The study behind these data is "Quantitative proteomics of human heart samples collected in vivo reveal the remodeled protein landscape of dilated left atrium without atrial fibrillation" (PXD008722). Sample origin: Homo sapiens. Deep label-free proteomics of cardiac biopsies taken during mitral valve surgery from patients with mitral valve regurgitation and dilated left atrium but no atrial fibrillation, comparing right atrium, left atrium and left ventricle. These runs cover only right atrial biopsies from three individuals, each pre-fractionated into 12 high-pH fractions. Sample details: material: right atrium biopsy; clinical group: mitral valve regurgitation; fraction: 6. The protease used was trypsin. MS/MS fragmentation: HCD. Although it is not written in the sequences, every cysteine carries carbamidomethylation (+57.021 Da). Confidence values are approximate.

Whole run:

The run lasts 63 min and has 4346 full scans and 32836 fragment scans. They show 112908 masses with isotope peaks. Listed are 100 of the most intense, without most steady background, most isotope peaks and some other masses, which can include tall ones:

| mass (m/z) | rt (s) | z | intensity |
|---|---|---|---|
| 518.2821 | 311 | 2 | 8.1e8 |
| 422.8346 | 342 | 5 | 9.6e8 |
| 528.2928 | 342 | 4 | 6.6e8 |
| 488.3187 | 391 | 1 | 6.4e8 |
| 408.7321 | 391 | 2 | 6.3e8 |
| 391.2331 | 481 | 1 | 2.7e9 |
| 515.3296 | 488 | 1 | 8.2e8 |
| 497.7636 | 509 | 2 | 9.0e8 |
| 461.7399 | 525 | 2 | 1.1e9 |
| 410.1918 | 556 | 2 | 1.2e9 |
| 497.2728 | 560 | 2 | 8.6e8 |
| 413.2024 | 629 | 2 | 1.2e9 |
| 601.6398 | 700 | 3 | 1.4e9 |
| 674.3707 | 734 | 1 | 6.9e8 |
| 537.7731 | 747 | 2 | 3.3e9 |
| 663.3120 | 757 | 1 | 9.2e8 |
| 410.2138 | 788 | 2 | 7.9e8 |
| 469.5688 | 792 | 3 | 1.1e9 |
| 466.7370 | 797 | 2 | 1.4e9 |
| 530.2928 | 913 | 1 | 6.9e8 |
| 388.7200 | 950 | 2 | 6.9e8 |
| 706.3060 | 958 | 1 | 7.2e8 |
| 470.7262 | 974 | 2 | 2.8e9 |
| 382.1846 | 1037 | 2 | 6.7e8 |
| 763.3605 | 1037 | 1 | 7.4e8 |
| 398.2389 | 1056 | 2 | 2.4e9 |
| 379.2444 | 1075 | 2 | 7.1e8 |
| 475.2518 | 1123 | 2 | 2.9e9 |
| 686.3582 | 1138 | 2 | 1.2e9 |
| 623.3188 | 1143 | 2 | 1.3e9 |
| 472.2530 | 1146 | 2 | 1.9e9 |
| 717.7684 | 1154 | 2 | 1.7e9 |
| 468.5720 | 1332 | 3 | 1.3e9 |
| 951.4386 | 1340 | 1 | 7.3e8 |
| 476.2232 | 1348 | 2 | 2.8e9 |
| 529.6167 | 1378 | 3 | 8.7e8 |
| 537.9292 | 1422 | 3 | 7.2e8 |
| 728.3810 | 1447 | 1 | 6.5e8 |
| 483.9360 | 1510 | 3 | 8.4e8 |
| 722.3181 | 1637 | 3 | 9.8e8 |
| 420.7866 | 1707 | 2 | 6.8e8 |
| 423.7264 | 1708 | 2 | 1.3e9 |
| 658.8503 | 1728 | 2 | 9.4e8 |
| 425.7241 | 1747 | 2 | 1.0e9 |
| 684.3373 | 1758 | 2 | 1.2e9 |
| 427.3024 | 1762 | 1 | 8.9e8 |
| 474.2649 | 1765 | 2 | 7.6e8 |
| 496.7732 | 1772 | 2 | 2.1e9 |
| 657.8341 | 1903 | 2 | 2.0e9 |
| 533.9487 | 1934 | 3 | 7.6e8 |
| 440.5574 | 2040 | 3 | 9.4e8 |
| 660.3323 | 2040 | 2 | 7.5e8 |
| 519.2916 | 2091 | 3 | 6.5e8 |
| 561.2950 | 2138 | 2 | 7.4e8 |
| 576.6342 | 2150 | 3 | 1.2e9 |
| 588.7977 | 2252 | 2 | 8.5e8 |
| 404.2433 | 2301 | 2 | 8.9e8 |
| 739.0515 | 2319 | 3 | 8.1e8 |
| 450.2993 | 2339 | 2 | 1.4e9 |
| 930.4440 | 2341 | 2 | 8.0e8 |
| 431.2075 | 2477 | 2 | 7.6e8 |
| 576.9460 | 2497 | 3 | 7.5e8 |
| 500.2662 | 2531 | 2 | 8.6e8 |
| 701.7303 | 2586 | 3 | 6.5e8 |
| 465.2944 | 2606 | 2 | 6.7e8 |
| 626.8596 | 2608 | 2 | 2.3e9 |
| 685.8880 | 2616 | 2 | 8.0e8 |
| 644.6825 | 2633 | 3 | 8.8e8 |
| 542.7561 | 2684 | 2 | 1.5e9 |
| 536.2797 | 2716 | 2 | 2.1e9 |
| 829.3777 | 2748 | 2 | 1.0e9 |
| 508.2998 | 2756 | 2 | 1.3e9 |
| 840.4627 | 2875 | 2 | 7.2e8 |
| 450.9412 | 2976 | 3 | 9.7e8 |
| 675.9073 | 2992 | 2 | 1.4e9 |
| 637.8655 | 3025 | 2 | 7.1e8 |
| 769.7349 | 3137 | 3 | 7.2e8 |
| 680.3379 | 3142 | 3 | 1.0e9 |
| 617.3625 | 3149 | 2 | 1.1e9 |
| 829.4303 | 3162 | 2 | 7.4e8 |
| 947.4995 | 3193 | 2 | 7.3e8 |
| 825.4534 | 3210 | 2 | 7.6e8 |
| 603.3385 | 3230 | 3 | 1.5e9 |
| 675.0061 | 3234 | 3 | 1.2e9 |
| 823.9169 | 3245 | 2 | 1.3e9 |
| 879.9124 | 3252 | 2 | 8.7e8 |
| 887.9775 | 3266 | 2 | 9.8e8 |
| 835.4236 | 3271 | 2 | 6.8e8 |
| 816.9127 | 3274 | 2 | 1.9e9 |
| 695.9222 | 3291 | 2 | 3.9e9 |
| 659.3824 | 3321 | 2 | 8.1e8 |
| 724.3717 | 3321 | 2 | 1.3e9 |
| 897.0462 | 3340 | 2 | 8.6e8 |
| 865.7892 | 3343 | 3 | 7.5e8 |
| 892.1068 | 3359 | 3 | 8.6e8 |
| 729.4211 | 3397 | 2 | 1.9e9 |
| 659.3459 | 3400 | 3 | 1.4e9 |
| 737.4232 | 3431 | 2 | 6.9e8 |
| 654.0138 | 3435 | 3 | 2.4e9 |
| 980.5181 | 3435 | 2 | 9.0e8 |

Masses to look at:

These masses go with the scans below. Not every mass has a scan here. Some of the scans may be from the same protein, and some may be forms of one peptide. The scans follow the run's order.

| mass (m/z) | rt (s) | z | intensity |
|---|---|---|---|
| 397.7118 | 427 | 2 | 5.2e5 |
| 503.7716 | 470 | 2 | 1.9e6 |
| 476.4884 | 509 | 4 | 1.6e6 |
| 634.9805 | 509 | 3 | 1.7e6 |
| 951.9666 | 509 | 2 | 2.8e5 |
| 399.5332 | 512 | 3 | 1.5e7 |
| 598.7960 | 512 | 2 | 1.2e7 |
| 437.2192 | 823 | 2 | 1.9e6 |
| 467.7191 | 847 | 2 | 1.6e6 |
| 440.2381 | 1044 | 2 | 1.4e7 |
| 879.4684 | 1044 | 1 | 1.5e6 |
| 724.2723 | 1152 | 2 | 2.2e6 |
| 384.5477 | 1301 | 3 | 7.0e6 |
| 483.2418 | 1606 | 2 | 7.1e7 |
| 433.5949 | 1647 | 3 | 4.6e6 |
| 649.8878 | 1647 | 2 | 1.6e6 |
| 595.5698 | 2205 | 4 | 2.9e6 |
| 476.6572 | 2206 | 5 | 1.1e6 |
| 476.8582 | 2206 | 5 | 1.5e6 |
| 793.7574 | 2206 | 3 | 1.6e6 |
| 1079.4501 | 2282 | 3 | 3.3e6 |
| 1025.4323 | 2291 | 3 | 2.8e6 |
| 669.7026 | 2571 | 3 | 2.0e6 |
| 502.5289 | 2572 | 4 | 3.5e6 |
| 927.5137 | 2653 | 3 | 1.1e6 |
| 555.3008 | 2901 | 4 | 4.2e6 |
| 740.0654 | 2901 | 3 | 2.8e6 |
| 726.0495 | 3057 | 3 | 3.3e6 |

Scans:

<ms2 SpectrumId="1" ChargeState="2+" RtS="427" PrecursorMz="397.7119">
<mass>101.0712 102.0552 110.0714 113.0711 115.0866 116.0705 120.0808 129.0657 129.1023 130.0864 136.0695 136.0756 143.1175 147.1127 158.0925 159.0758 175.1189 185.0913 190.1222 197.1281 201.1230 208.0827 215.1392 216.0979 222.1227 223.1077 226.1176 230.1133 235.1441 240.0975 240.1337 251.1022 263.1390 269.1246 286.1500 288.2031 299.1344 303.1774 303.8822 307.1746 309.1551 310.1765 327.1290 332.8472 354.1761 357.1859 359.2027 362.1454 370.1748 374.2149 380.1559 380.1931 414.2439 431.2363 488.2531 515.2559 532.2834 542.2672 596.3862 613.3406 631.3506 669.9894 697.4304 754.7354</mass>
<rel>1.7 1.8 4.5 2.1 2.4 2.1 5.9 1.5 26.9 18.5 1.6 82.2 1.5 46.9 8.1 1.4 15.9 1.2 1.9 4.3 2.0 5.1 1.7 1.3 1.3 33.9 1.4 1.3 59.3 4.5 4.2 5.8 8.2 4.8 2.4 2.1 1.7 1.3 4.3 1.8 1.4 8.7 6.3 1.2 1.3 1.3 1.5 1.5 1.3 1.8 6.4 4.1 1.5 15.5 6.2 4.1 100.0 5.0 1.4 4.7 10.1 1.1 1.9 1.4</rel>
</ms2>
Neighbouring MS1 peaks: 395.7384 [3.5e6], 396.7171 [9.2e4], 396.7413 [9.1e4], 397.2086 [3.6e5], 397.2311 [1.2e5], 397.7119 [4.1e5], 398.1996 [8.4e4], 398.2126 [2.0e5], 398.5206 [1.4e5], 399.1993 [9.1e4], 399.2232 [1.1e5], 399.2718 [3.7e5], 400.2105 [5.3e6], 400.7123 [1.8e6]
Ranking: {"YVTGAQR": 0.99}
From: Centromere/kinetochore protein zw10 homolog (ZW10, O43264)
Assignments: 532.2834 is y(5), 136.0756 is immonium Y, 235.1441 is a(2), 175.1189 is y(1), 431.2363 is y(4), 631.3506 is y(6), 263.1390 is b(2), 158.0925 is y(1)-17, 613.3406 is y(6)-18, 515.2559 is y(5)-17, 286.1500 is y(2)-17, 201.1230 is VT internal, 374.2149 is y(3), 307.1746 is y(6)-18^2+, 101.0712 is immonium Q, 129.0657 is GA internal, 159.0758 is TG internal, 303.1774 is y(2), 230.1133 is TGA internal, 357.1859 is y(3)-17

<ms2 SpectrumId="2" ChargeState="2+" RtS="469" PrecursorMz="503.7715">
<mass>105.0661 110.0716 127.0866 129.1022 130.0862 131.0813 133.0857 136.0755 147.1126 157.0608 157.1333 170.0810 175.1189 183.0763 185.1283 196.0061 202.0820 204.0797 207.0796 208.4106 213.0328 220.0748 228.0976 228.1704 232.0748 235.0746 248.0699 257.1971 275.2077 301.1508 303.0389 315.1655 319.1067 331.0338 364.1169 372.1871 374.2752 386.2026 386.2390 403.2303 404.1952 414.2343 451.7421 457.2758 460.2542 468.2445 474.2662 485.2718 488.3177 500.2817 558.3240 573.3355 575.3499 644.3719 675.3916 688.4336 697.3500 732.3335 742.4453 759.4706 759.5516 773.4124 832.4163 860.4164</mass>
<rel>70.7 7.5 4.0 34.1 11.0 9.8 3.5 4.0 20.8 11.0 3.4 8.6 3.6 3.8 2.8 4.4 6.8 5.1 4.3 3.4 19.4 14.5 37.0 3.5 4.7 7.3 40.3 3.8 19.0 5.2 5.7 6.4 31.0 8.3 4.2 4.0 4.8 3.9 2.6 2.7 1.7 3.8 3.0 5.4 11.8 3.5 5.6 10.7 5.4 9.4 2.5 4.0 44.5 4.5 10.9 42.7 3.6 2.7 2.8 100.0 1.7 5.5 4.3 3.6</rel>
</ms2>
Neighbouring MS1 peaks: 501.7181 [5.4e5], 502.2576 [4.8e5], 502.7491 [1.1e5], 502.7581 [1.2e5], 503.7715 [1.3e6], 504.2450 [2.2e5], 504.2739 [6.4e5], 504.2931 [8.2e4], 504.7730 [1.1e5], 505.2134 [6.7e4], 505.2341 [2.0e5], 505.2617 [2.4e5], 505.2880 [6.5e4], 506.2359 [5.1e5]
Ranking: {"SCAISNVKK": 0.99}
From: Cytosolic 10-formyltetrahydrofolate dehydrogenase (ALDH1L1, O75891)
Assignments: 759.4706 is y(7), 575.3499 is y(5), 688.4336 is y(6), 248.0699 is b(2), 129.1022 is y(1)-18, 319.1067 is b(3), 147.1126 is y(1), 275.2077 is y(2), 220.0748 is a(2), 460.2542 is y(8)^2+, 130.0862 is y(1)-17, 202.0820 is SN internal, 315.1655 is ISN internal, 488.3177 is y(4), 301.1508 is SNV internal, 204.0797 is CA-28 internal, 374.2752 is y(3), 232.0748 is CA internal, 386.2026 is AISN internal, 257.1971 is y(2)-18, 414.2343 is ISNV internal, 228.1704 is VK internal, 157.1333 is AI-28 internal, 451.7421 is y(8)-17^2+, 185.1283 is AI internal, 742.4453 is y(7)-17, 732.3335 is b(7), 558.3240 is y(5)-17

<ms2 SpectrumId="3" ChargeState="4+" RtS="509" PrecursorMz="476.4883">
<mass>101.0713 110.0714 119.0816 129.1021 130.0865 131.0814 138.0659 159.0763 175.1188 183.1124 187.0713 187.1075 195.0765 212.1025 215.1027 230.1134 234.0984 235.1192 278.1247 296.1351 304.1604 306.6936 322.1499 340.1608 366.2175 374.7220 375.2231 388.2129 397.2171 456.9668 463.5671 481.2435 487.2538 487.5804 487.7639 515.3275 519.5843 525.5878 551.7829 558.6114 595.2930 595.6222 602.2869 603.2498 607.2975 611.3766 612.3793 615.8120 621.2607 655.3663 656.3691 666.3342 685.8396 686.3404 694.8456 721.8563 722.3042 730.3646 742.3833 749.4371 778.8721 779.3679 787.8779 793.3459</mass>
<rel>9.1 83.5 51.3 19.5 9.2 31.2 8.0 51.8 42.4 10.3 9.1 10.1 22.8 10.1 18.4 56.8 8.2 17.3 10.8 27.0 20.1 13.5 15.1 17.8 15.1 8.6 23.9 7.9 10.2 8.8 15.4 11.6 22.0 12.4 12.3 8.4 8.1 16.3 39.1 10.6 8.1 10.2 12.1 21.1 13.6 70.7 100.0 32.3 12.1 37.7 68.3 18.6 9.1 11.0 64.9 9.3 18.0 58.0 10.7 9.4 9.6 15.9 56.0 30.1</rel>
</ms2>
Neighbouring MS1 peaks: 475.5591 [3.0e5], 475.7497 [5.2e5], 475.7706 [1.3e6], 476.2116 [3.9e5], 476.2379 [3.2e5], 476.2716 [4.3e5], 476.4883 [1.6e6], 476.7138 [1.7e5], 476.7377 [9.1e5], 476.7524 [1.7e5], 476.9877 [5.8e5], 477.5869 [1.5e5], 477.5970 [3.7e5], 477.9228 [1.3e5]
Ranking: {"TQVDAGTQESKRPQSDR": 0.99}
From: Alpha-protein kinase 3 (ALPK3, Q96L96)
Assignments: 694.8456 is y(12)^2+, 730.3646 is y(13)^2+, 230.1134 is b(2), 787.8779 is y(14)^2+, 175.1188 is y(1), 551.7829 is y(9)^2+, 615.8120 is y(10)^2+, 666.3342 is y(11)^2+, 525.5878 is y(14)^3+, 779.3679 is y(14)-17^2+, 463.5671 is y(12)^3+, 607.2975 is y(10)-17^2+, 602.2869 is y(5), 686.3404 is y(12)-18^2+ iso1, 558.6114 is y(15)^3+, 212.1025 is b(2)-18, 778.8721 is y(14)-18^2+, 721.8563 is y(13)-17^2+, 101.0713 is immonium Q, 685.8396 is y(12)-18^2+

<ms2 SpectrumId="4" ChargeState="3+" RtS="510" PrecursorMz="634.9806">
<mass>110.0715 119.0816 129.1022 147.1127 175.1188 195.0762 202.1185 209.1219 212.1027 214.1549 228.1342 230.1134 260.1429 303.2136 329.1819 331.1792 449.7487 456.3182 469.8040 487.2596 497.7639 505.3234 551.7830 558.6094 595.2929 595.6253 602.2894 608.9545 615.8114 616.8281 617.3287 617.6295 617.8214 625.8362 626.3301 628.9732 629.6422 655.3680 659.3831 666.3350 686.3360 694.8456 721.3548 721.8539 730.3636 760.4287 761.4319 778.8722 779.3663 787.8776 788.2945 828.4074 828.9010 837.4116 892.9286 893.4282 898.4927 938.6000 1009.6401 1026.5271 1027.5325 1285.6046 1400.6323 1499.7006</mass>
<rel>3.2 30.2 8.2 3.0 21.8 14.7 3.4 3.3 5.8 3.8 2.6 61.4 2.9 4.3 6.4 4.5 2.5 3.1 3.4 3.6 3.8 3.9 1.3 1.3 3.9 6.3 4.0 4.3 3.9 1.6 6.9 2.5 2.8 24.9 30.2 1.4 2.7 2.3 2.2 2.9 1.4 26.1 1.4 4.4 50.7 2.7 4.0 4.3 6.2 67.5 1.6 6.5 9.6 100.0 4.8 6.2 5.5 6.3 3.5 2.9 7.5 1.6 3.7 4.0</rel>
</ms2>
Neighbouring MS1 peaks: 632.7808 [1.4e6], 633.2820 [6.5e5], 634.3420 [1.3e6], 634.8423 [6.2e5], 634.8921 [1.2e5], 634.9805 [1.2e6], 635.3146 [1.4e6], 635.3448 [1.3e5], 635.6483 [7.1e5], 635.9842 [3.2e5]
The same neutral mass as scan 3, in a different charge state and at about the same time. Recurring here: scan 3's y(5), y(9)^2+, y(10)^2+, y(11)^2+, y(12)^2+, y(13)^2+, y(14)^2+ and y(15)^3+.
Ranking: {"TQVDAGTQESKRPQSDR": 0.99}
From: Alpha-protein kinase 3 (ALPK3, Q96L96)
Assignments: 837.4116 is y(15)^2+, 787.8776 is y(14)^2+, 230.1134 is b(2), 730.3636 is y(13)^2+, 694.8456 is y(12)^2+, 175.1188 is y(1), 828.9010 is y(15)-17^2+, 828.4074 is y(15)-18^2+, 329.1819 is b(3), 893.4282 is y(16)-17^2+ iso1, 779.3663 is y(14)-17^2+, 212.1027 is b(2)-18, 892.9286 is y(16)-17^2+, 721.8539 is y(13)-17^2+, 778.8722 is y(14)-18^2+, 602.2894 is y(5), 615.8114 is y(10)^2+, 487.2596 is y(8)^2+, 202.1185 is a(2), 666.3350 is y(11)^2+, 228.1342 is QV internal, 686.3360 is y(12)-17^2+, 628.9732 is precursor-18^3+, 721.3548 is y(13)-18^2+, 551.7830 is y(9)^2+, 558.6094 is y(15)^3+

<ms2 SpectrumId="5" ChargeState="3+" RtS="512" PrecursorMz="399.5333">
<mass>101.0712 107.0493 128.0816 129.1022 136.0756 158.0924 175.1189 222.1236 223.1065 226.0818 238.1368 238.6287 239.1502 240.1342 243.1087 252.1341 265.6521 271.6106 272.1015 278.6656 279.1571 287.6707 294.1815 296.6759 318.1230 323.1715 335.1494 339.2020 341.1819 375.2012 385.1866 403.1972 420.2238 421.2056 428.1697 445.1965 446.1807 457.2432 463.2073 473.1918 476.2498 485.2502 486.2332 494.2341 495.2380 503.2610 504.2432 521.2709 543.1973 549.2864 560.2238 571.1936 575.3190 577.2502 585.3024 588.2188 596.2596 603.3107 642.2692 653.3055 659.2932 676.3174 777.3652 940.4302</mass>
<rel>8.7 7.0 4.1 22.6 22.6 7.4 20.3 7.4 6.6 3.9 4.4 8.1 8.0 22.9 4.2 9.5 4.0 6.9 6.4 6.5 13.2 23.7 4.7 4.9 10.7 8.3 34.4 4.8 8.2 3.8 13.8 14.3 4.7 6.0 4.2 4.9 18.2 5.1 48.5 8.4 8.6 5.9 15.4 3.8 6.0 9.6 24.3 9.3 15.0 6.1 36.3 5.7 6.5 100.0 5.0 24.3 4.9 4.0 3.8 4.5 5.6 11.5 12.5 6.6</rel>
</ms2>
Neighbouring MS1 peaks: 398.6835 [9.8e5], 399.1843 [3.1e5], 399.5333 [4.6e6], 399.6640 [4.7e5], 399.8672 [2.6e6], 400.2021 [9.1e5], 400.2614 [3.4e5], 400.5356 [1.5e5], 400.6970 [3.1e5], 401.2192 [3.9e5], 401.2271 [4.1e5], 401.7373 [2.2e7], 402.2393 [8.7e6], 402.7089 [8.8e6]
Ranking: {"QKYTVNQCR": 0.99}
From: Ceruloplasmin (CP, P00450)
Assignments: 577.2502 is y(4), 463.2073 is y(3), 560.2238 is y(4)-17, 335.1494 is y(2), 504.2432 is b(4)-17, 240.1342 is b(2)-17, 136.0756 is immonium Y, 175.1189 is y(1), 446.1807 is y(3)-17, 403.1972 is b(3)-17, 777.3652 is y(6), 676.3174 is y(5), 318.1230 is y(2)-17, 503.2610 is b(4)-18, 252.1341 is b(4)-18^2+, 521.2709 is b(4), 101.0712 is a(1), 239.1502 is b(2)-18, 158.0924 is y(1)-17, 940.4302 is y(7), 659.2932 is y(5)-17, 445.1965 is y(3)-18, 420.2238 is b(3), 243.1087 is NQ internal, 603.3107 is b(5)-17

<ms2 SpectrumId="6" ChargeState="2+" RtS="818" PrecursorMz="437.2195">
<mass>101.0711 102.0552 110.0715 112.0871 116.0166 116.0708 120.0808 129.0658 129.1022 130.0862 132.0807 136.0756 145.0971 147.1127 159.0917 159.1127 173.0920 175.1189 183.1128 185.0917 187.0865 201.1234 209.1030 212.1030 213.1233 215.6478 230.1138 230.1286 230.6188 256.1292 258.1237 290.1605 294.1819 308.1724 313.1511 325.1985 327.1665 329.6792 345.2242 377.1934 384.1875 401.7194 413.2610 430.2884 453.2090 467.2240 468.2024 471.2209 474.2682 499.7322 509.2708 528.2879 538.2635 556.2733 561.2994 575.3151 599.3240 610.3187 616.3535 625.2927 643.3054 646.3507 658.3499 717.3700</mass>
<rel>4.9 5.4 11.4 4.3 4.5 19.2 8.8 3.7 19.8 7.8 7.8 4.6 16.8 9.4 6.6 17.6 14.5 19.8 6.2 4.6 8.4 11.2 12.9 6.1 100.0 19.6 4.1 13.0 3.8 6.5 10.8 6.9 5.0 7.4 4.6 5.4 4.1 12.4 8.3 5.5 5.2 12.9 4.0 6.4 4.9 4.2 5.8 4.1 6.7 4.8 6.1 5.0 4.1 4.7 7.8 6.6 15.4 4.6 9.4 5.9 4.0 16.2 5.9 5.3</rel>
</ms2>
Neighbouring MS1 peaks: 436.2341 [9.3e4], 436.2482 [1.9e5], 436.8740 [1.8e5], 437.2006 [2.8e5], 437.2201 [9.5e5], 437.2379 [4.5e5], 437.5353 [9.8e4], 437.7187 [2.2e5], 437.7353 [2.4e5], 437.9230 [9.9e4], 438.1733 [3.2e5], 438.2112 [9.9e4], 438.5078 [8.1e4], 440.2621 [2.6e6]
Ranking: {"TATAGTASPP": 0.90}
From: Monoglyceride lipase (MGLL, Q99685)
Assignments: 213.1233 is y(2), 116.0708 is y(1), 145.0971 is a(2), 173.0920 is b(2), 256.1292 is b(3)-18, 212.1030 is TAG-18 internal, 384.1875 is b(5)-18, 556.2733 is b(7)-18, 327.1665 is b(4)-18, 230.1138 is TAG internal, 643.3054 is b(8)-18

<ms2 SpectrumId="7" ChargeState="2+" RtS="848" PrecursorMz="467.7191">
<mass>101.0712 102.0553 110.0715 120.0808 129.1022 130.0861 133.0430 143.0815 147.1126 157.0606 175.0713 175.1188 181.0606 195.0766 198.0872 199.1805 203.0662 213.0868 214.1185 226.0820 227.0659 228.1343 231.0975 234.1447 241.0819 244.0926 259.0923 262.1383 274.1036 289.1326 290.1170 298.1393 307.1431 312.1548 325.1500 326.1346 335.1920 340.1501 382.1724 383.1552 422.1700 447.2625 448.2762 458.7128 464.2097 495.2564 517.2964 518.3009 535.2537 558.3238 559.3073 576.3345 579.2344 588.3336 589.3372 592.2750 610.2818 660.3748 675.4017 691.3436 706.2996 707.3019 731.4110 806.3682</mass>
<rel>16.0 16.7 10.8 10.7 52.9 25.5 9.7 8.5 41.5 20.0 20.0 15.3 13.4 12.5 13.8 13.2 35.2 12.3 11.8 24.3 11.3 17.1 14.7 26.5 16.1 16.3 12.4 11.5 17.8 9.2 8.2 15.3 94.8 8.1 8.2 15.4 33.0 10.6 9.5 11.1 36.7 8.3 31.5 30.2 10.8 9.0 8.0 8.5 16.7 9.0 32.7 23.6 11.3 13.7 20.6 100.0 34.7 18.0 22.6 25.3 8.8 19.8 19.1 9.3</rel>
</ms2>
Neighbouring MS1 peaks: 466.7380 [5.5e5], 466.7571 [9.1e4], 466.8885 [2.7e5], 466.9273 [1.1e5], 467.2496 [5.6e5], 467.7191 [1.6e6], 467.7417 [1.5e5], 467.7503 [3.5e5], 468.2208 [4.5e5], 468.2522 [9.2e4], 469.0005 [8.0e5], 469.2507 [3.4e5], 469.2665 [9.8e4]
Ranking: {"QDVGLDCK": 0.99}
From: Isoform 3 of Carnosine synthase 1 (CARNS1, A5YM72-3) (or a close relative)
Assignments: 592.2750 is y(5), 307.1431 is y(2), 129.1022 is y(1)-18, 147.1126 is y(1), 422.1700 is y(3), 610.2818 is b(6)-18, 458.7128 is precursor-18^2+, 130.0861 is y(1)-17, 691.3436 is y(6), 226.0820 is b(2)-18, 535.2537 is y(4), 244.0926 is b(2), 101.0712 is a(1), 326.1346 is b(3)-17, 227.0659 is b(2)-17, 383.1552 is b(4)-17, 133.0430 is immonium C(cam), 382.1724 is b(4)-18, 806.3682 is y(7), 289.1326 is y(2)-18, 495.2564 is b(5)-18, 325.1500 is b(3)-18, 290.1170 is y(2)-17

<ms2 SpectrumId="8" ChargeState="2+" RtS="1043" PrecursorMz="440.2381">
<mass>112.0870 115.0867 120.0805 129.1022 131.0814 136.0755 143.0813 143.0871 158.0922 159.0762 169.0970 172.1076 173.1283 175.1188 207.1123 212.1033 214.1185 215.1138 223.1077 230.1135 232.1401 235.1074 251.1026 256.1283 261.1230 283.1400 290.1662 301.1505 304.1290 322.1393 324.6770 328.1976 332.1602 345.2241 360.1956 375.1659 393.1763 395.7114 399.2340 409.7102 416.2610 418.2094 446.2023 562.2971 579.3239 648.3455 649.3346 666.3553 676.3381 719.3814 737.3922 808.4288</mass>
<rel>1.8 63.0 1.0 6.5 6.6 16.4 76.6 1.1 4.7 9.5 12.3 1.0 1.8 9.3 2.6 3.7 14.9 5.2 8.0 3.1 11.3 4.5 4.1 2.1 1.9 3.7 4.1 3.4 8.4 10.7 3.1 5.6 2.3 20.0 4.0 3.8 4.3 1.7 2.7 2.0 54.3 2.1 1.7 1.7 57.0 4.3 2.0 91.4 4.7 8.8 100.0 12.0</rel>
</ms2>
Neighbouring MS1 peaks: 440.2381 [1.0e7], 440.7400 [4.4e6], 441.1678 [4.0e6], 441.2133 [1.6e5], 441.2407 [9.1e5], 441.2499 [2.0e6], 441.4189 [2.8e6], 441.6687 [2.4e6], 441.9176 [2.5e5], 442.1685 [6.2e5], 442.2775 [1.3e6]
Ranking: {"AAASYALGR": 0.99}
From: Cullin-associated NEDD8-dissociated protein 2 (CAND2, O75155)
Assignments: 737.3922 is y(7), 666.3553 is y(6), 143.0813 is b(2), 115.0867 is a(2), 579.3239 is y(5), 416.2610 is y(4), 345.2241 is y(3), 136.0755 is immonium Y, 214.1185 is b(3), 808.4288 is y(8), 232.1401 is y(2), 322.1393 is ASY internal, 159.0762 is AS internal, 175.1188 is y(1), 719.3814 is y(7)-18, 304.1290 is ASY-18 internal, 223.1077 is SY-28 internal, 131.0814 is AS-28 internal, 328.1976 is y(3)-17, 215.1138 is y(2)-17, 158.0922 is y(1)-17, 235.1074 is YA internal, 393.1763 is AASY internal, 251.1026 is SY internal, 290.1662 is y(5)^2+, 360.1956 is y(7)-18^2+, 283.1400 is b(4)-18, 212.1033 is AAS-18 internal, 301.1505 is b(4), 230.1135 is AAS internal, 324.6770 is y(6)-18^2+, 399.2340 is y(4)-17, 207.1123 is YA-28 internal, 649.3346 is y(6)-17, 112.0870 is immonium R-17, 446.2023 is b(5)-18, 395.7114 is y(8)-18^2+, 562.2971 is y(5)-17

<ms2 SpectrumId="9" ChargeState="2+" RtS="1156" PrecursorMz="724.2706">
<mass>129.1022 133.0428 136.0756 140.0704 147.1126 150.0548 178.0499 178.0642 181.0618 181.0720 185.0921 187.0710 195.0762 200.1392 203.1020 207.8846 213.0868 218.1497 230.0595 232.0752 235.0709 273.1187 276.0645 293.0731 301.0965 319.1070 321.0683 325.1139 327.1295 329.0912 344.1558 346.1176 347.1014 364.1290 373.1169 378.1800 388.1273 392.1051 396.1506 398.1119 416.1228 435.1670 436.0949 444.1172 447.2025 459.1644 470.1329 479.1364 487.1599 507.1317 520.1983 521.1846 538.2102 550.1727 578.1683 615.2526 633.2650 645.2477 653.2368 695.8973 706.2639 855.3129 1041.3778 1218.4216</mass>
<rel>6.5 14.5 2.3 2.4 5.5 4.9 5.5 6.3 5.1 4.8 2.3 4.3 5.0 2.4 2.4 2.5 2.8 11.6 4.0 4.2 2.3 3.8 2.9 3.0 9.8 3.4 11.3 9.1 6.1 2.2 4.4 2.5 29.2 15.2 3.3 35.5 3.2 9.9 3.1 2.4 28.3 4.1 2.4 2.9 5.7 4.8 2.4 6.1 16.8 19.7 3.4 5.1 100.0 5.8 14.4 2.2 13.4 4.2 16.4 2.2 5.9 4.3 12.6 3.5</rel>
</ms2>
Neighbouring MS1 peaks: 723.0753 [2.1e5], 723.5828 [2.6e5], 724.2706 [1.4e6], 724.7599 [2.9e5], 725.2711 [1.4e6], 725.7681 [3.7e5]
Ranking: no reliable match

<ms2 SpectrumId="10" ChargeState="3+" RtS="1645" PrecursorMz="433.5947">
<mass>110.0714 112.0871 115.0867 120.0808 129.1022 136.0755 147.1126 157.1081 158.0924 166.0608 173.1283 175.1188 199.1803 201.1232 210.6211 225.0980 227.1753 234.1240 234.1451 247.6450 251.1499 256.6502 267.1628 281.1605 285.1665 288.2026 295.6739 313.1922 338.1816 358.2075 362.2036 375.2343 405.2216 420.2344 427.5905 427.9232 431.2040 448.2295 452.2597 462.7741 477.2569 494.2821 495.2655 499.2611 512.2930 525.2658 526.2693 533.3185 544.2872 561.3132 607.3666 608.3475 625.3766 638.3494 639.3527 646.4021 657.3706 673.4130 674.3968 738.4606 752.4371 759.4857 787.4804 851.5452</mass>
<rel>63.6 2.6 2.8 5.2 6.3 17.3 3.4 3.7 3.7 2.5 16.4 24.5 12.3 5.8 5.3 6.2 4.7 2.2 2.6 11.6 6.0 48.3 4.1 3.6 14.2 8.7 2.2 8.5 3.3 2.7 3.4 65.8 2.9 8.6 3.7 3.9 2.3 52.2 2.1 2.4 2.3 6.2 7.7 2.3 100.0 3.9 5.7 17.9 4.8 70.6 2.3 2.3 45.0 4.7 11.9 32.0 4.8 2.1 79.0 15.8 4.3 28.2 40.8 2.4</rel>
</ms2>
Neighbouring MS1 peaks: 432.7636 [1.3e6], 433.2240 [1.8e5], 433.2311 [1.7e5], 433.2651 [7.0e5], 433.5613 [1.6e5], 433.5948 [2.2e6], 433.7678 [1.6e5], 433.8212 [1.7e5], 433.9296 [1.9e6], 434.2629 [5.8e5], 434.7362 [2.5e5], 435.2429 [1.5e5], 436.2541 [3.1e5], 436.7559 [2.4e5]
Ranking: {"RQYLLLHSLR": 0.99}
From: Cullin-associated NEDD8-dissociated protein 2 (CAND2, O75155)
Assignments: 512.2930 is y(4), 674.3968 is b(5), 561.3132 is b(4), 375.2343 is y(3), 110.0714 is immonium H, 448.2295 is b(3), 256.6502 is y(4)^2+, 625.3766 is y(5), 787.4804 is b(6), 646.4021 is a(5), 759.4857 is a(6), 175.1188 is y(1), 533.3185 is a(4), 136.0755 is immonium Y, 173.1283 is SL-28 internal, 738.4606 is y(6), 285.1665 is b(2), 199.1803 is LL-28 internal, 247.6450 is y(4)-18^2+, 288.2026 is y(2), 420.2344 is a(3), 313.1922 is y(5)^2+, 495.2655 is y(4)-17, 494.2821 is y(4)-18, 225.0980 is HS internal, 251.1499 is LH internal, 201.1232 is SL internal, 657.3706 is b(5)-17, 544.2872 is b(4)-17, 227.1753 is LL internal, 427.9232 is precursor-17^3+, 427.5905 is precursor-18^3+, 157.1081 is y(1)-18, 158.0924 is y(1)-17, 281.1605 is b(4)^2+, 338.1816 is LHS internal, 358.2075 is y(3)-17, 112.0871 is immonium R-17, 851.5452 is y(7), 462.7741 is b(7)^2+, 431.2040 is b(3)-17, 608.3475 is y(5)-17, 607.3666 is y(5)-18

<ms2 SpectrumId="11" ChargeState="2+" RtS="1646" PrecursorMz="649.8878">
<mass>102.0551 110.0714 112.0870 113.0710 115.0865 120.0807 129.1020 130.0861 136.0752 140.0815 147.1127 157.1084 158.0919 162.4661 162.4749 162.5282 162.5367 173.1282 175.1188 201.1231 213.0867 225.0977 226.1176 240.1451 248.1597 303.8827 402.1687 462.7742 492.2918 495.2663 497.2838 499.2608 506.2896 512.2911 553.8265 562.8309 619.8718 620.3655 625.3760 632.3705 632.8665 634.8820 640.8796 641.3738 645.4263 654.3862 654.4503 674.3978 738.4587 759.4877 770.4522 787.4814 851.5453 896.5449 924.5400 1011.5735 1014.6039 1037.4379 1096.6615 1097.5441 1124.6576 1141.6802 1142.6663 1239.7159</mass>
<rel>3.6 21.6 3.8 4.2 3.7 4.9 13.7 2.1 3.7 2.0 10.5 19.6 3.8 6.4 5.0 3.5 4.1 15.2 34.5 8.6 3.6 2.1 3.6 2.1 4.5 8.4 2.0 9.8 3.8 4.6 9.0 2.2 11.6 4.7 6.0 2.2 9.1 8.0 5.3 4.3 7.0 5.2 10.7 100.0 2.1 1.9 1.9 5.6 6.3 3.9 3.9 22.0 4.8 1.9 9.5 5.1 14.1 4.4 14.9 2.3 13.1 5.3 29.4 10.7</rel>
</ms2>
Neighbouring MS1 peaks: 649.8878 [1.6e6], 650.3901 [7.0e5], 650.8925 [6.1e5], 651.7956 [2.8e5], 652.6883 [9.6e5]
The same neutral mass as scan 10, at another charge and at about the same time. The peaks in common include that scan's b(5), b(6), b(7)^2+, y(1), y(4), y(5), y(6) and y(7).
Ranking: {"RQYLLLHSLR": 0.99}
From: Cullin-associated NEDD8-dissociated protein 2 (CAND2, O75155)
Assignments: 641.3738 is precursor-17^2+, 175.1188 is y(1), 1142.6663 is y(9), 787.4814 is b(6), 110.0714 is immonium H, 157.1084 is y(1)-18, 173.1282 is SL-28 internal, 1096.6615 is a(9), 1014.6039 is y(8), 1124.6576 is b(9), 506.2896 is b(8)^2+, 640.8796 is precursor-18^2+, 462.7742 is b(7)^2+, 924.5400 is b(7), 497.2838 is b(8)-18^2+, 201.1231 is SL internal, 738.4587 is y(6), 553.8265 is b(9)-18^2+, 674.3978 is b(5), 625.3760 is y(5), 1011.5735 is b(8), 851.5453 is y(7), 512.2911 is y(4), 495.2663 is y(4)-17, 770.4522 is b(6)-17, 759.4877 is a(6), 112.0870 is immonium R-17, 158.0919 is y(1)-17, 136.0752 is immonium Y, 562.8309 is b(9)^2+, 225.0977 is HS internal, 896.5449 is a(7)

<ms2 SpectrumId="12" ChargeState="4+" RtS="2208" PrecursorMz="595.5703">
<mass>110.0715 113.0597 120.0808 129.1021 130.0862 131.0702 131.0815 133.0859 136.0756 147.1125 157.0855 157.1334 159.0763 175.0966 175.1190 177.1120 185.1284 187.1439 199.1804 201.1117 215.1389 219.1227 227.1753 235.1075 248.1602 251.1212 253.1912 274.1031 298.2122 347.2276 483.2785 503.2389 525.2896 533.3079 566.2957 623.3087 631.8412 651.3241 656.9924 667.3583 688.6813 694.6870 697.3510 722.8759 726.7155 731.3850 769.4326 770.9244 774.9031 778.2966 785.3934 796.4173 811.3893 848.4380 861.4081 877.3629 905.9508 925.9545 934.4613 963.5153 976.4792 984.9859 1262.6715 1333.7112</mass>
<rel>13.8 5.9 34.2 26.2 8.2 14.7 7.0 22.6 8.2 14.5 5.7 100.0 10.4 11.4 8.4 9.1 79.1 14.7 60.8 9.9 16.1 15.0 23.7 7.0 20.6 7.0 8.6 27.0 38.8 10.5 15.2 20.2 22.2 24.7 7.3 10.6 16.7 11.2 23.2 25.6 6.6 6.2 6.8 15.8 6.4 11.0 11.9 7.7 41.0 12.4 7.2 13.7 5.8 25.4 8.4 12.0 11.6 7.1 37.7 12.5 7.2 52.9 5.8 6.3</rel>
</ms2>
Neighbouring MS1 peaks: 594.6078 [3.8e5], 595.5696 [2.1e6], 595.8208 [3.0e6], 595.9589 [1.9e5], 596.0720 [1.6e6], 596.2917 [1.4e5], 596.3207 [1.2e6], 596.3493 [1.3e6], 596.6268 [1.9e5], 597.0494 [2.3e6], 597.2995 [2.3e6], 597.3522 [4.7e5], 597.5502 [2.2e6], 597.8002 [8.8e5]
Ranking: {"ALLLTGDFSQAGNKGHHVWVTK": 0.99}
From: Large ribosomal subunit protein mL46 (MRPL46, Q9H2W6)
Assignments: 157.1334 is a(2), 185.1284 is b(2), 199.1804 is LL-28 internal, 984.9859 is y(18)^2+, 774.9031 is y(14)^2+, 298.2122 is b(3), 934.4613 is y(17)^2+, 120.0808 is immonium F, 274.1031 is TGD internal, 129.1021 is y(1)-18, 667.3583 is y(12)^2+, 848.4380 is y(15)^2+, 533.3079 is y(4), 227.1753 is LL internal, 656.9924 is y(18)^3+, 248.1602 is y(2), 631.8412 is y(11)^2+, 215.1389 is LT internal, 722.8759 is y(13)-17^2+, 187.1439 is LT-28 internal, 147.1125 is y(1), 110.0715 is immonium H, 963.5153 is y(8), 769.4326 is y(6), 905.9508 is y(16)^2+, 731.3850 is y(13)^2+, 623.3087 is y(17)^3+, 347.2276 is y(3), 159.0763 is TG internal, 130.0862 is y(1)-17, 976.4792 is y(18)-17^2+, 925.9545 is y(17)-17^2+, 235.1075 is FS internal, 131.0815 is TG-28 internal, 1333.7112 is y(12), 694.6870 is y(19)^3+, 1262.6715 is y(11)

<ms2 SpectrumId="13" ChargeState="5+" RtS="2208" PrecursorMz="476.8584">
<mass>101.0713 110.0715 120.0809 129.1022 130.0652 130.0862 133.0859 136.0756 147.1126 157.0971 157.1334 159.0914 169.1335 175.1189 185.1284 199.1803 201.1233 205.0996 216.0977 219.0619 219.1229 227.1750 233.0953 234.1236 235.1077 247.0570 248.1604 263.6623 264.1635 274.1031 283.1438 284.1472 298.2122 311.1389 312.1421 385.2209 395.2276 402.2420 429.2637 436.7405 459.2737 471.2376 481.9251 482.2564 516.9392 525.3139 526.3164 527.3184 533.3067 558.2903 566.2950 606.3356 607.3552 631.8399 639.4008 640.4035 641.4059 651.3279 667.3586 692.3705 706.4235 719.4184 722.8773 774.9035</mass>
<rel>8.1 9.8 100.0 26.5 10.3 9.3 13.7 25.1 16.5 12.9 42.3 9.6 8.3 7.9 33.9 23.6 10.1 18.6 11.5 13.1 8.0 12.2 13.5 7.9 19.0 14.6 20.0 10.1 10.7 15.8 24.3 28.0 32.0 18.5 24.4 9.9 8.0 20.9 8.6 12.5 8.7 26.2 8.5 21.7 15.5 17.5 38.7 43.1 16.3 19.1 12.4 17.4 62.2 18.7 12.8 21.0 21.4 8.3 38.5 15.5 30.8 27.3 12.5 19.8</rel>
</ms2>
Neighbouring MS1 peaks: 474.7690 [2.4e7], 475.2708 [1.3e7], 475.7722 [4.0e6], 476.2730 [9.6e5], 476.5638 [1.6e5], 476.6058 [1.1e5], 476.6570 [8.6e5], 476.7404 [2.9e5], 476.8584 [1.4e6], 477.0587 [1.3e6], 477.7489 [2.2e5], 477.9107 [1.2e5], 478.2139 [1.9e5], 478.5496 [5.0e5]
Ranking: {"ALLLTGDFSQAGNKGHHVWVTK isolated at M+1": 0.90}
From: Large ribosomal subunit protein mL46 (MRPL46, Q9H2W6)
Assignments: 120.0809 is immonium F, 157.1334 is a(2), 667.3586 is y(12)^2+, 185.1284 is b(2), 298.2122 is b(3), 129.1022 is y(1)-18, 482.2564 is y(8)^2+, 248.1604 is y(2), 774.9035 is y(14)^2+, 631.8399 is y(11)^2+, 147.1126 is y(1), 533.3067 is y(4), 274.1031 is TGD internal, 516.9392 is y(14)^3+, 722.8773 is y(13)-17^2+, 385.2209 is y(6)^2+, 110.0715 is immonium H, 159.0914 is immonium W, 130.0862 is y(1)-17, 101.0713 is immonium Q

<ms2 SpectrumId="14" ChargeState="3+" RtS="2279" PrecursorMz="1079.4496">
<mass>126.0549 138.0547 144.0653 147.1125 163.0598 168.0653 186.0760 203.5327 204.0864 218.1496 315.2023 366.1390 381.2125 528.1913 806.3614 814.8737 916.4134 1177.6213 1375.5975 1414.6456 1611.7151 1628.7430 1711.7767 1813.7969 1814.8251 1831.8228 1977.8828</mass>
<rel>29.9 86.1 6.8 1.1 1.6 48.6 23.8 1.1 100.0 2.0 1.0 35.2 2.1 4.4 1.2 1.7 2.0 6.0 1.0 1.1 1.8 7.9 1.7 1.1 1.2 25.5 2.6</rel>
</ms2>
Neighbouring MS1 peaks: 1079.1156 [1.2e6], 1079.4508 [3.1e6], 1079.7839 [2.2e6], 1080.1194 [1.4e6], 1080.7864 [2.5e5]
Ranking: {"VDLEDFEN[+1606.5867]NTAYAK isolated at M+1": 0.90}
From: Microfibril-associated glycoprotein 4 (MFAP4, P55083)
Assignments: 204.0864 is HexNAc oxonium, 138.0547 is HexNAc fragment oxonium, 168.0653 is HexNAc-2H2O oxonium, 366.1390 is HexHexNAc oxonium, 1831.8228 is Y1, 186.0760 is HexNAc-H2O oxonium, 1628.7430 is Y0, 144.0653 is HexNAc fragment oxonium, 528.1913 is Hex2HexNAc oxonium, 1977.8828 is Y1+Fuc, 381.2125 is y(3), 218.1496 is y(2), 916.4134 is Y1^2+, 814.8737 is Y0^2+, 147.1125 is y(1), 1414.6456 is y(12)

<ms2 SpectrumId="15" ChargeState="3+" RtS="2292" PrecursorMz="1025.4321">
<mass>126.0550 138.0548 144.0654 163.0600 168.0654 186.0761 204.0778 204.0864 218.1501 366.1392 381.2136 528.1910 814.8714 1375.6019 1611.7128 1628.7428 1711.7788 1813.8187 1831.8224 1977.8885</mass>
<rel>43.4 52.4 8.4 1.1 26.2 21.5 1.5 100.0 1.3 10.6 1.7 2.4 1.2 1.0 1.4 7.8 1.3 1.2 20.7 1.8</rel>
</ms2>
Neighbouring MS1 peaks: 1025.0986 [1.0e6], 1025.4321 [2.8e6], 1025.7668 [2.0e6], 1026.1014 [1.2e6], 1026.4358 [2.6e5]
Ranking: no reliable match

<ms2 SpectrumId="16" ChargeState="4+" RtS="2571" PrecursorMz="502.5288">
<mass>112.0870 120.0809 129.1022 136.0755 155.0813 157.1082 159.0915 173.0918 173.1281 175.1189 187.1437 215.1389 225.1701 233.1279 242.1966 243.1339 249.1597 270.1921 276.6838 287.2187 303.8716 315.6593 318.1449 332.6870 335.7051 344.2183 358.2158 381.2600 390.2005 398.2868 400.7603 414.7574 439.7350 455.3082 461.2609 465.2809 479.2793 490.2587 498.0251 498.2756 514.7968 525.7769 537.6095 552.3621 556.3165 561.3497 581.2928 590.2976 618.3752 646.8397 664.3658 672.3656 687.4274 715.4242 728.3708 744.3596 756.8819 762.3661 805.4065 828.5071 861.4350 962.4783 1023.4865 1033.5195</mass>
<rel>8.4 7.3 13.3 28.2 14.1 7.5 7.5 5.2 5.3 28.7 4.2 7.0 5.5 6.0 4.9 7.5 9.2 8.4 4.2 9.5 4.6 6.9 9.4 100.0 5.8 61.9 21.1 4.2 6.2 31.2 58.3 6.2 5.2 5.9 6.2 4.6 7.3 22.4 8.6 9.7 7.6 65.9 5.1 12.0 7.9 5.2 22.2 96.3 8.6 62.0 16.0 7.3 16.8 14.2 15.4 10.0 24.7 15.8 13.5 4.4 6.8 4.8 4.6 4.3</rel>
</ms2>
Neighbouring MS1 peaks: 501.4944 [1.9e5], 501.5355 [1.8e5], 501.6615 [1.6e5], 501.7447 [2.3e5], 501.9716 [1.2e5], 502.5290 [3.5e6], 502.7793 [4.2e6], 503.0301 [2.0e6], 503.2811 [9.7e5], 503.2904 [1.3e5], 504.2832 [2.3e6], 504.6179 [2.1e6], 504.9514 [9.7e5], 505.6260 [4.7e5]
Ranking: {"RLKPGYLEATVDWFRR": 0.99}
From: Inorganic pyrophosphatase (PPA1, Q15181)
Assignments: 332.6870 is y(4)^2+, 590.2976 is y(9)^2+, 525.7769 is y(8)^2+, 646.8397 is y(10)^2+, 398.2868 is b(3), 175.1189 is y(1), 136.0755 is immonium Y, 756.8819 is y(12)^2+, 490.2587 is y(7)^2+, 581.2928 is y(9)-18^2+, 358.2158 is b(6)^2+, 687.4274 is a(6), 664.3658 is y(4), 762.3661 is y(5)-17, 728.3708 is y(11)^2+, 715.4242 is b(6), 155.0813 is PG internal, 805.4065 is y(13)^2+, 552.3621 is b(5), 498.2756 is precursor-17^4+, 318.1449 is PGY internal, 498.0251 is precursor-18^4+, 270.1921 is b(2), 112.0870 is immonium R-17, 556.3165 is b(10)-18^2+, 514.7968 is b(9)^2+, 243.1339 is LE internal, 157.1082 is y(1)-18, 159.0915 is immonium W, 120.0809 is immonium F, 479.2793 is b(8)^2+, 672.3656 is b(12)^2+, 215.1389 is LE-28 internal, 861.4350 is y(6)-17, 414.7574 is b(7)^2+, 461.2609 is y(3)-17, 390.2005 is y(5)^2+, 439.7350 is y(6)^2+, 173.0918 is AT internal, 242.1966 is a(2), 962.4783 is y(7)-17, 828.5071 is b(7), 1033.5195 is y(8)-17, 381.2600 is b(3)-17, 276.6838 is b(5)^2+

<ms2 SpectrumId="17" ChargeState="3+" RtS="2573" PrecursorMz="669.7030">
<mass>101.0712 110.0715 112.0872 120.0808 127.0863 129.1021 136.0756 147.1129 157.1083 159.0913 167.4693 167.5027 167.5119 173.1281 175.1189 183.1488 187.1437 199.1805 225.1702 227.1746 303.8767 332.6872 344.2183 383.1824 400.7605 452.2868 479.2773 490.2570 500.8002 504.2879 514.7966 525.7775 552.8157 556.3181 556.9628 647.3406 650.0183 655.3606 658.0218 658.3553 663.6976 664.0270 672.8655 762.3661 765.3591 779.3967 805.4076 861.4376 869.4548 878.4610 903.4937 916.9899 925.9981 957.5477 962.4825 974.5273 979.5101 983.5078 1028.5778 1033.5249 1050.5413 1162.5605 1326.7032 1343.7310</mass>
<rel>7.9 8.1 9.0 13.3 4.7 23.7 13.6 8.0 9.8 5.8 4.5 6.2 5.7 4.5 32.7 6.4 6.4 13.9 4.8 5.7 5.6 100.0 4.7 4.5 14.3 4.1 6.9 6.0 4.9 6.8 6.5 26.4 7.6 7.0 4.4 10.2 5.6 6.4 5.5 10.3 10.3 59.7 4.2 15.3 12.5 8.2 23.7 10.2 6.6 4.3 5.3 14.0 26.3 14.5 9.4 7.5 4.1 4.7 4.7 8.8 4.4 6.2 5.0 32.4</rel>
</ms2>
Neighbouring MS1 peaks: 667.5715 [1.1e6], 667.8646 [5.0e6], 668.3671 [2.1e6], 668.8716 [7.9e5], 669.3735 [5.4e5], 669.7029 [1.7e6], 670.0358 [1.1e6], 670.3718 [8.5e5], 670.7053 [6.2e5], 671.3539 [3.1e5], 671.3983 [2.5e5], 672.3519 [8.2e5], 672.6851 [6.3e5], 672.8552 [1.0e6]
Same neutral mass as scan 16, at another charge and at about the same time. Recurring here: that scan's b(8)^2+, b(9)^2+, y(1), y(4)^2+, y(7)^2+, y(8)^2+ and y(13)^2+.
Ranking: {"RLKPGYLEATVDWFRR": 0.99}
From: Inorganic pyrophosphatase (PPA1, Q15181)
Assignments: 332.6872 is y(4)^2+, 664.0270 is precursor-17^3+, 175.1189 is y(1), 1343.7310 is b(12), 525.7775 is y(8)^2+, 925.9981 is y(15)^2+, 805.4076 is y(13)^2+, 762.3661 is y(5)-17, 957.5477 is b(8), 916.9899 is b(15)^2+, 136.0756 is immonium Y, 120.0808 is immonium F, 663.6976 is precursor-18^3+, 647.3406 is y(4)-17, 861.4376 is y(6)-17, 157.1083 is y(1)-18, 962.4825 is y(7)-17, 112.0872 is immonium R-17, 1033.5249 is y(8)-17, 779.3967 is y(5), 556.3181 is b(10)-18^2+, 479.2773 is b(8)^2+, 869.4548 is y(14)^2+, 514.7966 is b(9)^2+, 1162.5605 is y(9)-17, 490.2570 is y(7)^2+, 159.0913 is immonium W, 1326.7032 is b(12)-17, 1028.5778 is b(9), 127.0863 is b(2)-17^2+, 1050.5413 is y(8), 878.4610 is y(6), 979.5101 is y(7)

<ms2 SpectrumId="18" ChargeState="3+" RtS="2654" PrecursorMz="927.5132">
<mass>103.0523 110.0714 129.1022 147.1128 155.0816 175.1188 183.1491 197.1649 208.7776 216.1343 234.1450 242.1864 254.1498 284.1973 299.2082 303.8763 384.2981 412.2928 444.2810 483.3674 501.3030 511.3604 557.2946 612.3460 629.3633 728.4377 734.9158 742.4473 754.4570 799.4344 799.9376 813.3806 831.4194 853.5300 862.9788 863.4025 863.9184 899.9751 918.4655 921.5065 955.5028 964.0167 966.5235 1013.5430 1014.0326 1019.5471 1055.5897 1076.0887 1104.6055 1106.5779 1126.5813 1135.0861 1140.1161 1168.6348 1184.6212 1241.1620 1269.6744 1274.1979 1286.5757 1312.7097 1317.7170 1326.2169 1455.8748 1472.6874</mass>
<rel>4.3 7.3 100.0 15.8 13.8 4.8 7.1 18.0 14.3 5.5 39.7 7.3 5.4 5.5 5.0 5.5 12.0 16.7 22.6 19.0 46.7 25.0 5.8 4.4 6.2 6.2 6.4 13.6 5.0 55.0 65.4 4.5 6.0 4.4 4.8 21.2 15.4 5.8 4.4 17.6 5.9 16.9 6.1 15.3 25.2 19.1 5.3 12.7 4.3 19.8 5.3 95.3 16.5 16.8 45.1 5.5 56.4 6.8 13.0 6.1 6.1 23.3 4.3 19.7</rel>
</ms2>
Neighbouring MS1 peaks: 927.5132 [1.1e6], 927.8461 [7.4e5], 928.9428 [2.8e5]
Ranking: {"KLGLVGWVQNTDRGTVQGQLQGPISK isolated at M+1": 0.99}
From: Acylphosphatase-1 (ACYP1, P07311)
Assignments: 129.1022 is y(1)-18, 1135.0861 is y(21)^2+, 1269.6744 is y(24)^2+, 501.3030 is y(5), 1184.6212 is y(22)^2+, 234.1450 is y(2), 511.3604 is b(5), 1326.2169 is y(25)^2+, 444.2810 is y(4), 1106.5779 is y(20)^2+, 1019.5471 is b(19)^2+, 483.3674 is a(5), 921.5065 is precursor-17^3+, 1168.6348 is b(22)^2+, 412.2928 is b(4), 1140.1161 is b(21)^2+, 147.1128 is y(1), 1013.5430 is y(19)^2+, 155.0816 is GP internal, 742.4473 is y(7), 1076.0887 is b(20)^2+, 384.2981 is a(4), 242.1864 is b(2), 734.9158 is y(14)^2+, 629.3633 is y(6), 899.9751 is y(17)^2+, 284.1973 is LGL internal, 1241.1620 is y(23)^2+, 216.1343 is y(2)-18, 1126.5813 is y(21)-17^2+, 1055.5897 is y(10), 754.4570 is b(7), 299.2082 is b(3), 862.9788 is b(16)^2+, 853.5300 is b(8)

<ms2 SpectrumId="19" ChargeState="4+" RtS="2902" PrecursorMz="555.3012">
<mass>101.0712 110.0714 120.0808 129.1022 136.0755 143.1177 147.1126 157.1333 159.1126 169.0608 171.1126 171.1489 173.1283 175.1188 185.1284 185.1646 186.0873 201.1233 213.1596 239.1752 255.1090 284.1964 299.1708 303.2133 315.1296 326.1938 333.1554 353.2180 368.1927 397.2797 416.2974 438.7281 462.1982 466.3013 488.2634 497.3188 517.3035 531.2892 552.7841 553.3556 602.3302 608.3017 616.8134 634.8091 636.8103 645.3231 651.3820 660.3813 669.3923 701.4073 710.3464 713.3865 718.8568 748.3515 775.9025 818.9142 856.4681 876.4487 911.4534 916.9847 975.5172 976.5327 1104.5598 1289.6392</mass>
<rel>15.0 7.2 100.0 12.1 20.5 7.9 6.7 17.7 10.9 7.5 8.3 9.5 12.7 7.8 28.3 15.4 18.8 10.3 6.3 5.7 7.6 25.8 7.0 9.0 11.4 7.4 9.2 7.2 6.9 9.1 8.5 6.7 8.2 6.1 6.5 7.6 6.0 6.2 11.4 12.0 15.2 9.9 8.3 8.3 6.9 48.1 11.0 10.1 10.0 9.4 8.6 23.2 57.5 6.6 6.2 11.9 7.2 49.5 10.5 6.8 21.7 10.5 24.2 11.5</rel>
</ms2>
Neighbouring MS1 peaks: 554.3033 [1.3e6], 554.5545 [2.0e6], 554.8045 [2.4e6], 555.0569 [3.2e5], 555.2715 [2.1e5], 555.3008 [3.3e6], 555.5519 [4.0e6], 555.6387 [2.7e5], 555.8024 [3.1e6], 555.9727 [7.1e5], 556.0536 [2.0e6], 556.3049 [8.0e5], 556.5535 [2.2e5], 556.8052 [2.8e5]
Ranking: {"IAVIGQSLFGQEVYCHLRK": 0.99}
From: Cytosolic 10-formyltetrahydrofolate dehydrogenase (ALDH1L1, O75891)
Assignments: 120.0808 is immonium F, 718.8568 is y(11)^2+, 876.4487 is y(6), 645.3231 is y(10)^2+, 185.1284 is b(2), 284.1964 is b(3), 1104.5598 is y(8), 713.3865 is y(5), 975.5172 is y(7), 136.0755 is immonium Y, 186.0873 is GQ internal, 157.1333 is a(2), 185.1646 is VI-28 internal, 101.0712 is immonium Q, 173.1283 is SL-28 internal, 129.1022 is y(1)-18, 553.3556 is y(4), 818.9142 is y(13)^2+, 1289.6392 is y(10), 315.1296 is GQE internal, 552.7841 is y(8)^2+, 651.3820 is b(7)-18, 911.4534 is y(15)^2+, 201.1233 is SL internal, 669.3923 is b(7), 608.3017 is y(9)-17^2+, 333.1554 is FGQ internal, 397.2797 is b(4), 303.2133 is y(2), 710.3464 is y(11)-17^2+, 416.2974 is y(3), 616.8134 is y(9)^2+, 171.1126 is AV internal, 462.1982 is FGQE internal, 143.1177 is AV-28 internal, 110.0714 is immonium H, 299.1708 is IGQ internal, 636.8103 is y(10)-17^2+, 438.7281 is y(6)^2+, 147.1126 is y(1), 488.2634 is y(7)^2+, 213.1596 is VI internal

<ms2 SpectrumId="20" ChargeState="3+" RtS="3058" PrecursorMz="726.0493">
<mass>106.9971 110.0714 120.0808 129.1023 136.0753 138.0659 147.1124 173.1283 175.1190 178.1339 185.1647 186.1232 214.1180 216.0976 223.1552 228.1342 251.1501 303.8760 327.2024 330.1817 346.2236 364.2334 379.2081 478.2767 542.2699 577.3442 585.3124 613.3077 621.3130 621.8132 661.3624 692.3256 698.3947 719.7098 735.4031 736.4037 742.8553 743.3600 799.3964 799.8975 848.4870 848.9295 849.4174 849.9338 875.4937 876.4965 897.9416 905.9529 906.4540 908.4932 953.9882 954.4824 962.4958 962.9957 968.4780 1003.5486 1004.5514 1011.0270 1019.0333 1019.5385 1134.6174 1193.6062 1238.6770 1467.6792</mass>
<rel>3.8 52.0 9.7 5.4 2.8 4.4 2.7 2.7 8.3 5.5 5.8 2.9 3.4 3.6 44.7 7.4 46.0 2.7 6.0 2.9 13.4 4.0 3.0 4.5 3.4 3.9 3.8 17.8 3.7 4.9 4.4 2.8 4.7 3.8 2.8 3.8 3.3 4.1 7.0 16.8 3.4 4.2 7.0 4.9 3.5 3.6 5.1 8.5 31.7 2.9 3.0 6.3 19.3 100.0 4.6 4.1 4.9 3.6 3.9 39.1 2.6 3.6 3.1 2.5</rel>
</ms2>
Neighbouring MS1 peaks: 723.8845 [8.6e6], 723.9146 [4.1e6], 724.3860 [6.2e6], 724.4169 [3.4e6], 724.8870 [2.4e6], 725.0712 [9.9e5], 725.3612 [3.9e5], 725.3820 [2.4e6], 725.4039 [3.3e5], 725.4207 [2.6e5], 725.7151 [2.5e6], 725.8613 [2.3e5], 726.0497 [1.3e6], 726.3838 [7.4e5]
Ranking: {"HLLNVINENFGTLAFCRR isolated at M+2": 0.90}
From: Methionine aminopeptidase 2 (METAP2, P50579)
Assignments: 962.9957 is y(16)^2+ iso1, 110.0714 is immonium H, 251.1501 is b(2), 223.1552 is a(2), 1019.5385 is y(17)^2+ iso1, 906.4540 is y(7)-17, 962.4958 is y(16)^2+, 799.8975 is y(13)^2+ iso1, 346.2236 is b(3)-18, 120.0808 is immonium F, 905.9529 is y(15)^2+, 175.1190 is y(1), 228.1342 is LN internal, 799.3964 is y(13)^2+, 954.4824 is y(16)-17^2+ iso1, 327.2024 is LNV internal, 621.8132 is y(10)^2+ iso1, 478.2767 is b(4), 848.9295 is y(14)^2+, 743.3600 is y(12)^2+ iso1, 364.2334 is b(3), 1019.0333 is y(17)^2+, 577.3442 is b(5), 719.7098 is precursor-17^3+, 621.3130 is y(10)^2+, 214.1180 is NV internal, 742.8553 is y(12)^2+, 953.9882 is y(16)-17^2+, 186.1232 is NV-28 internal, 692.3256 is y(5)-17, 1467.6792 is y(12)-17

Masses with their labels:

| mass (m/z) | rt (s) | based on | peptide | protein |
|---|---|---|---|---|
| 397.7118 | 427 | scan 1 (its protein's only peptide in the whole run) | YVTGAQR | ZW10 (rests on one peptide) |
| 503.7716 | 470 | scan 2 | SCAISNVKK | ALDH1L1 |
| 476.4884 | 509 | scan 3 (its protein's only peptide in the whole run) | TQVDAGTQESKRPQSDR | ALPK3 (rests on one peptide) |
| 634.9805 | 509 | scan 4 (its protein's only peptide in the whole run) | TQVDAGTQESKRPQSDR | ALPK3 (rests on one peptide) |
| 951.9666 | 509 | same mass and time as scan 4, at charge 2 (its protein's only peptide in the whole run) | TQVDAGTQESKRPQSDR | ALPK3 (rests on one peptide) |
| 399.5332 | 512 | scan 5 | QKYTVNQCR | CP |
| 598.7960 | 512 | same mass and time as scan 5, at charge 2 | QKYTVNQCR | CP |
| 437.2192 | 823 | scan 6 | TATAGTASPP | MGLL |
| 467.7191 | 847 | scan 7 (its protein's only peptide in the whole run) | QDVGLDCK | CARNS1 (or a close relative) (rests on one peptide) |
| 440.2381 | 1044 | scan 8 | AAASYALGR | CAND2 |
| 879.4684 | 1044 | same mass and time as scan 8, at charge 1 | AAASYALGR | CAND2 |
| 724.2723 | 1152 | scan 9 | no label | - |
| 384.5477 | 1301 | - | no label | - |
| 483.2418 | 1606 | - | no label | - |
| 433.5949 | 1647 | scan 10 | RQYLLLHSLR | CAND2 |
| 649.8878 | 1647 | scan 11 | RQYLLLHSLR | CAND2 |
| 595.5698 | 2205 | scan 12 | ALLLTGDFSQAGNKGHHVWVTK | MRPL46 |
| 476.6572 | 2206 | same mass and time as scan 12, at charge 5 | ALLLTGDFSQAGNKGHHVWVTK | MRPL46 |
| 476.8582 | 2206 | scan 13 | ALLLTGDFSQAGNKGHHVWVTK isolated at M+1 | MRPL46 |
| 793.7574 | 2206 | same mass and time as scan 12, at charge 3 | ALLLTGDFSQAGNKGHHVWVTK | MRPL46 |
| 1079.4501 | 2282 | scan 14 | VDLEDFEN[+1606.5867]NTAYAK isolated at M+1 | MFAP4 |
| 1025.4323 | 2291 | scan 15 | no label | - |
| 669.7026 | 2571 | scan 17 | RLKPGYLEATVDWFRR | PPA1 |
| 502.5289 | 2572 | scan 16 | RLKPGYLEATVDWFRR | PPA1 |
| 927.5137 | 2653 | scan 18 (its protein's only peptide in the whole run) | KLGLVGWVQNTDRGTVQGQLQGPISK isolated at M+1 | ACYP1 (rests on one peptide) |
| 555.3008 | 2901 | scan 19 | IAVIGQSLFGQEVYCHLRK | ALDH1L1 |
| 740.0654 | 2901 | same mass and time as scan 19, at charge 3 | IAVIGQSLFGQEVYCHLRK | ALDH1L1 |
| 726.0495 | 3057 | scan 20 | HLLNVINENFGTLAFCRR isolated at M+2 | METAP2 |

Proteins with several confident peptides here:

- Scans 2 and 19: 2 peptides of Cytosolic 10-formyltetrahydrofolate dehydrogenase (ALDH1L1, O75891). These scans cover residues 3-21 and 661-669 of its 902 residues.
- Scans 8, 10 and 11: 2 peptides of Cullin-associated NEDD8-dissociated protein 2 (CAND2, O75155). These scans cover residues 879-887 and 910-919 of its 1236 residues.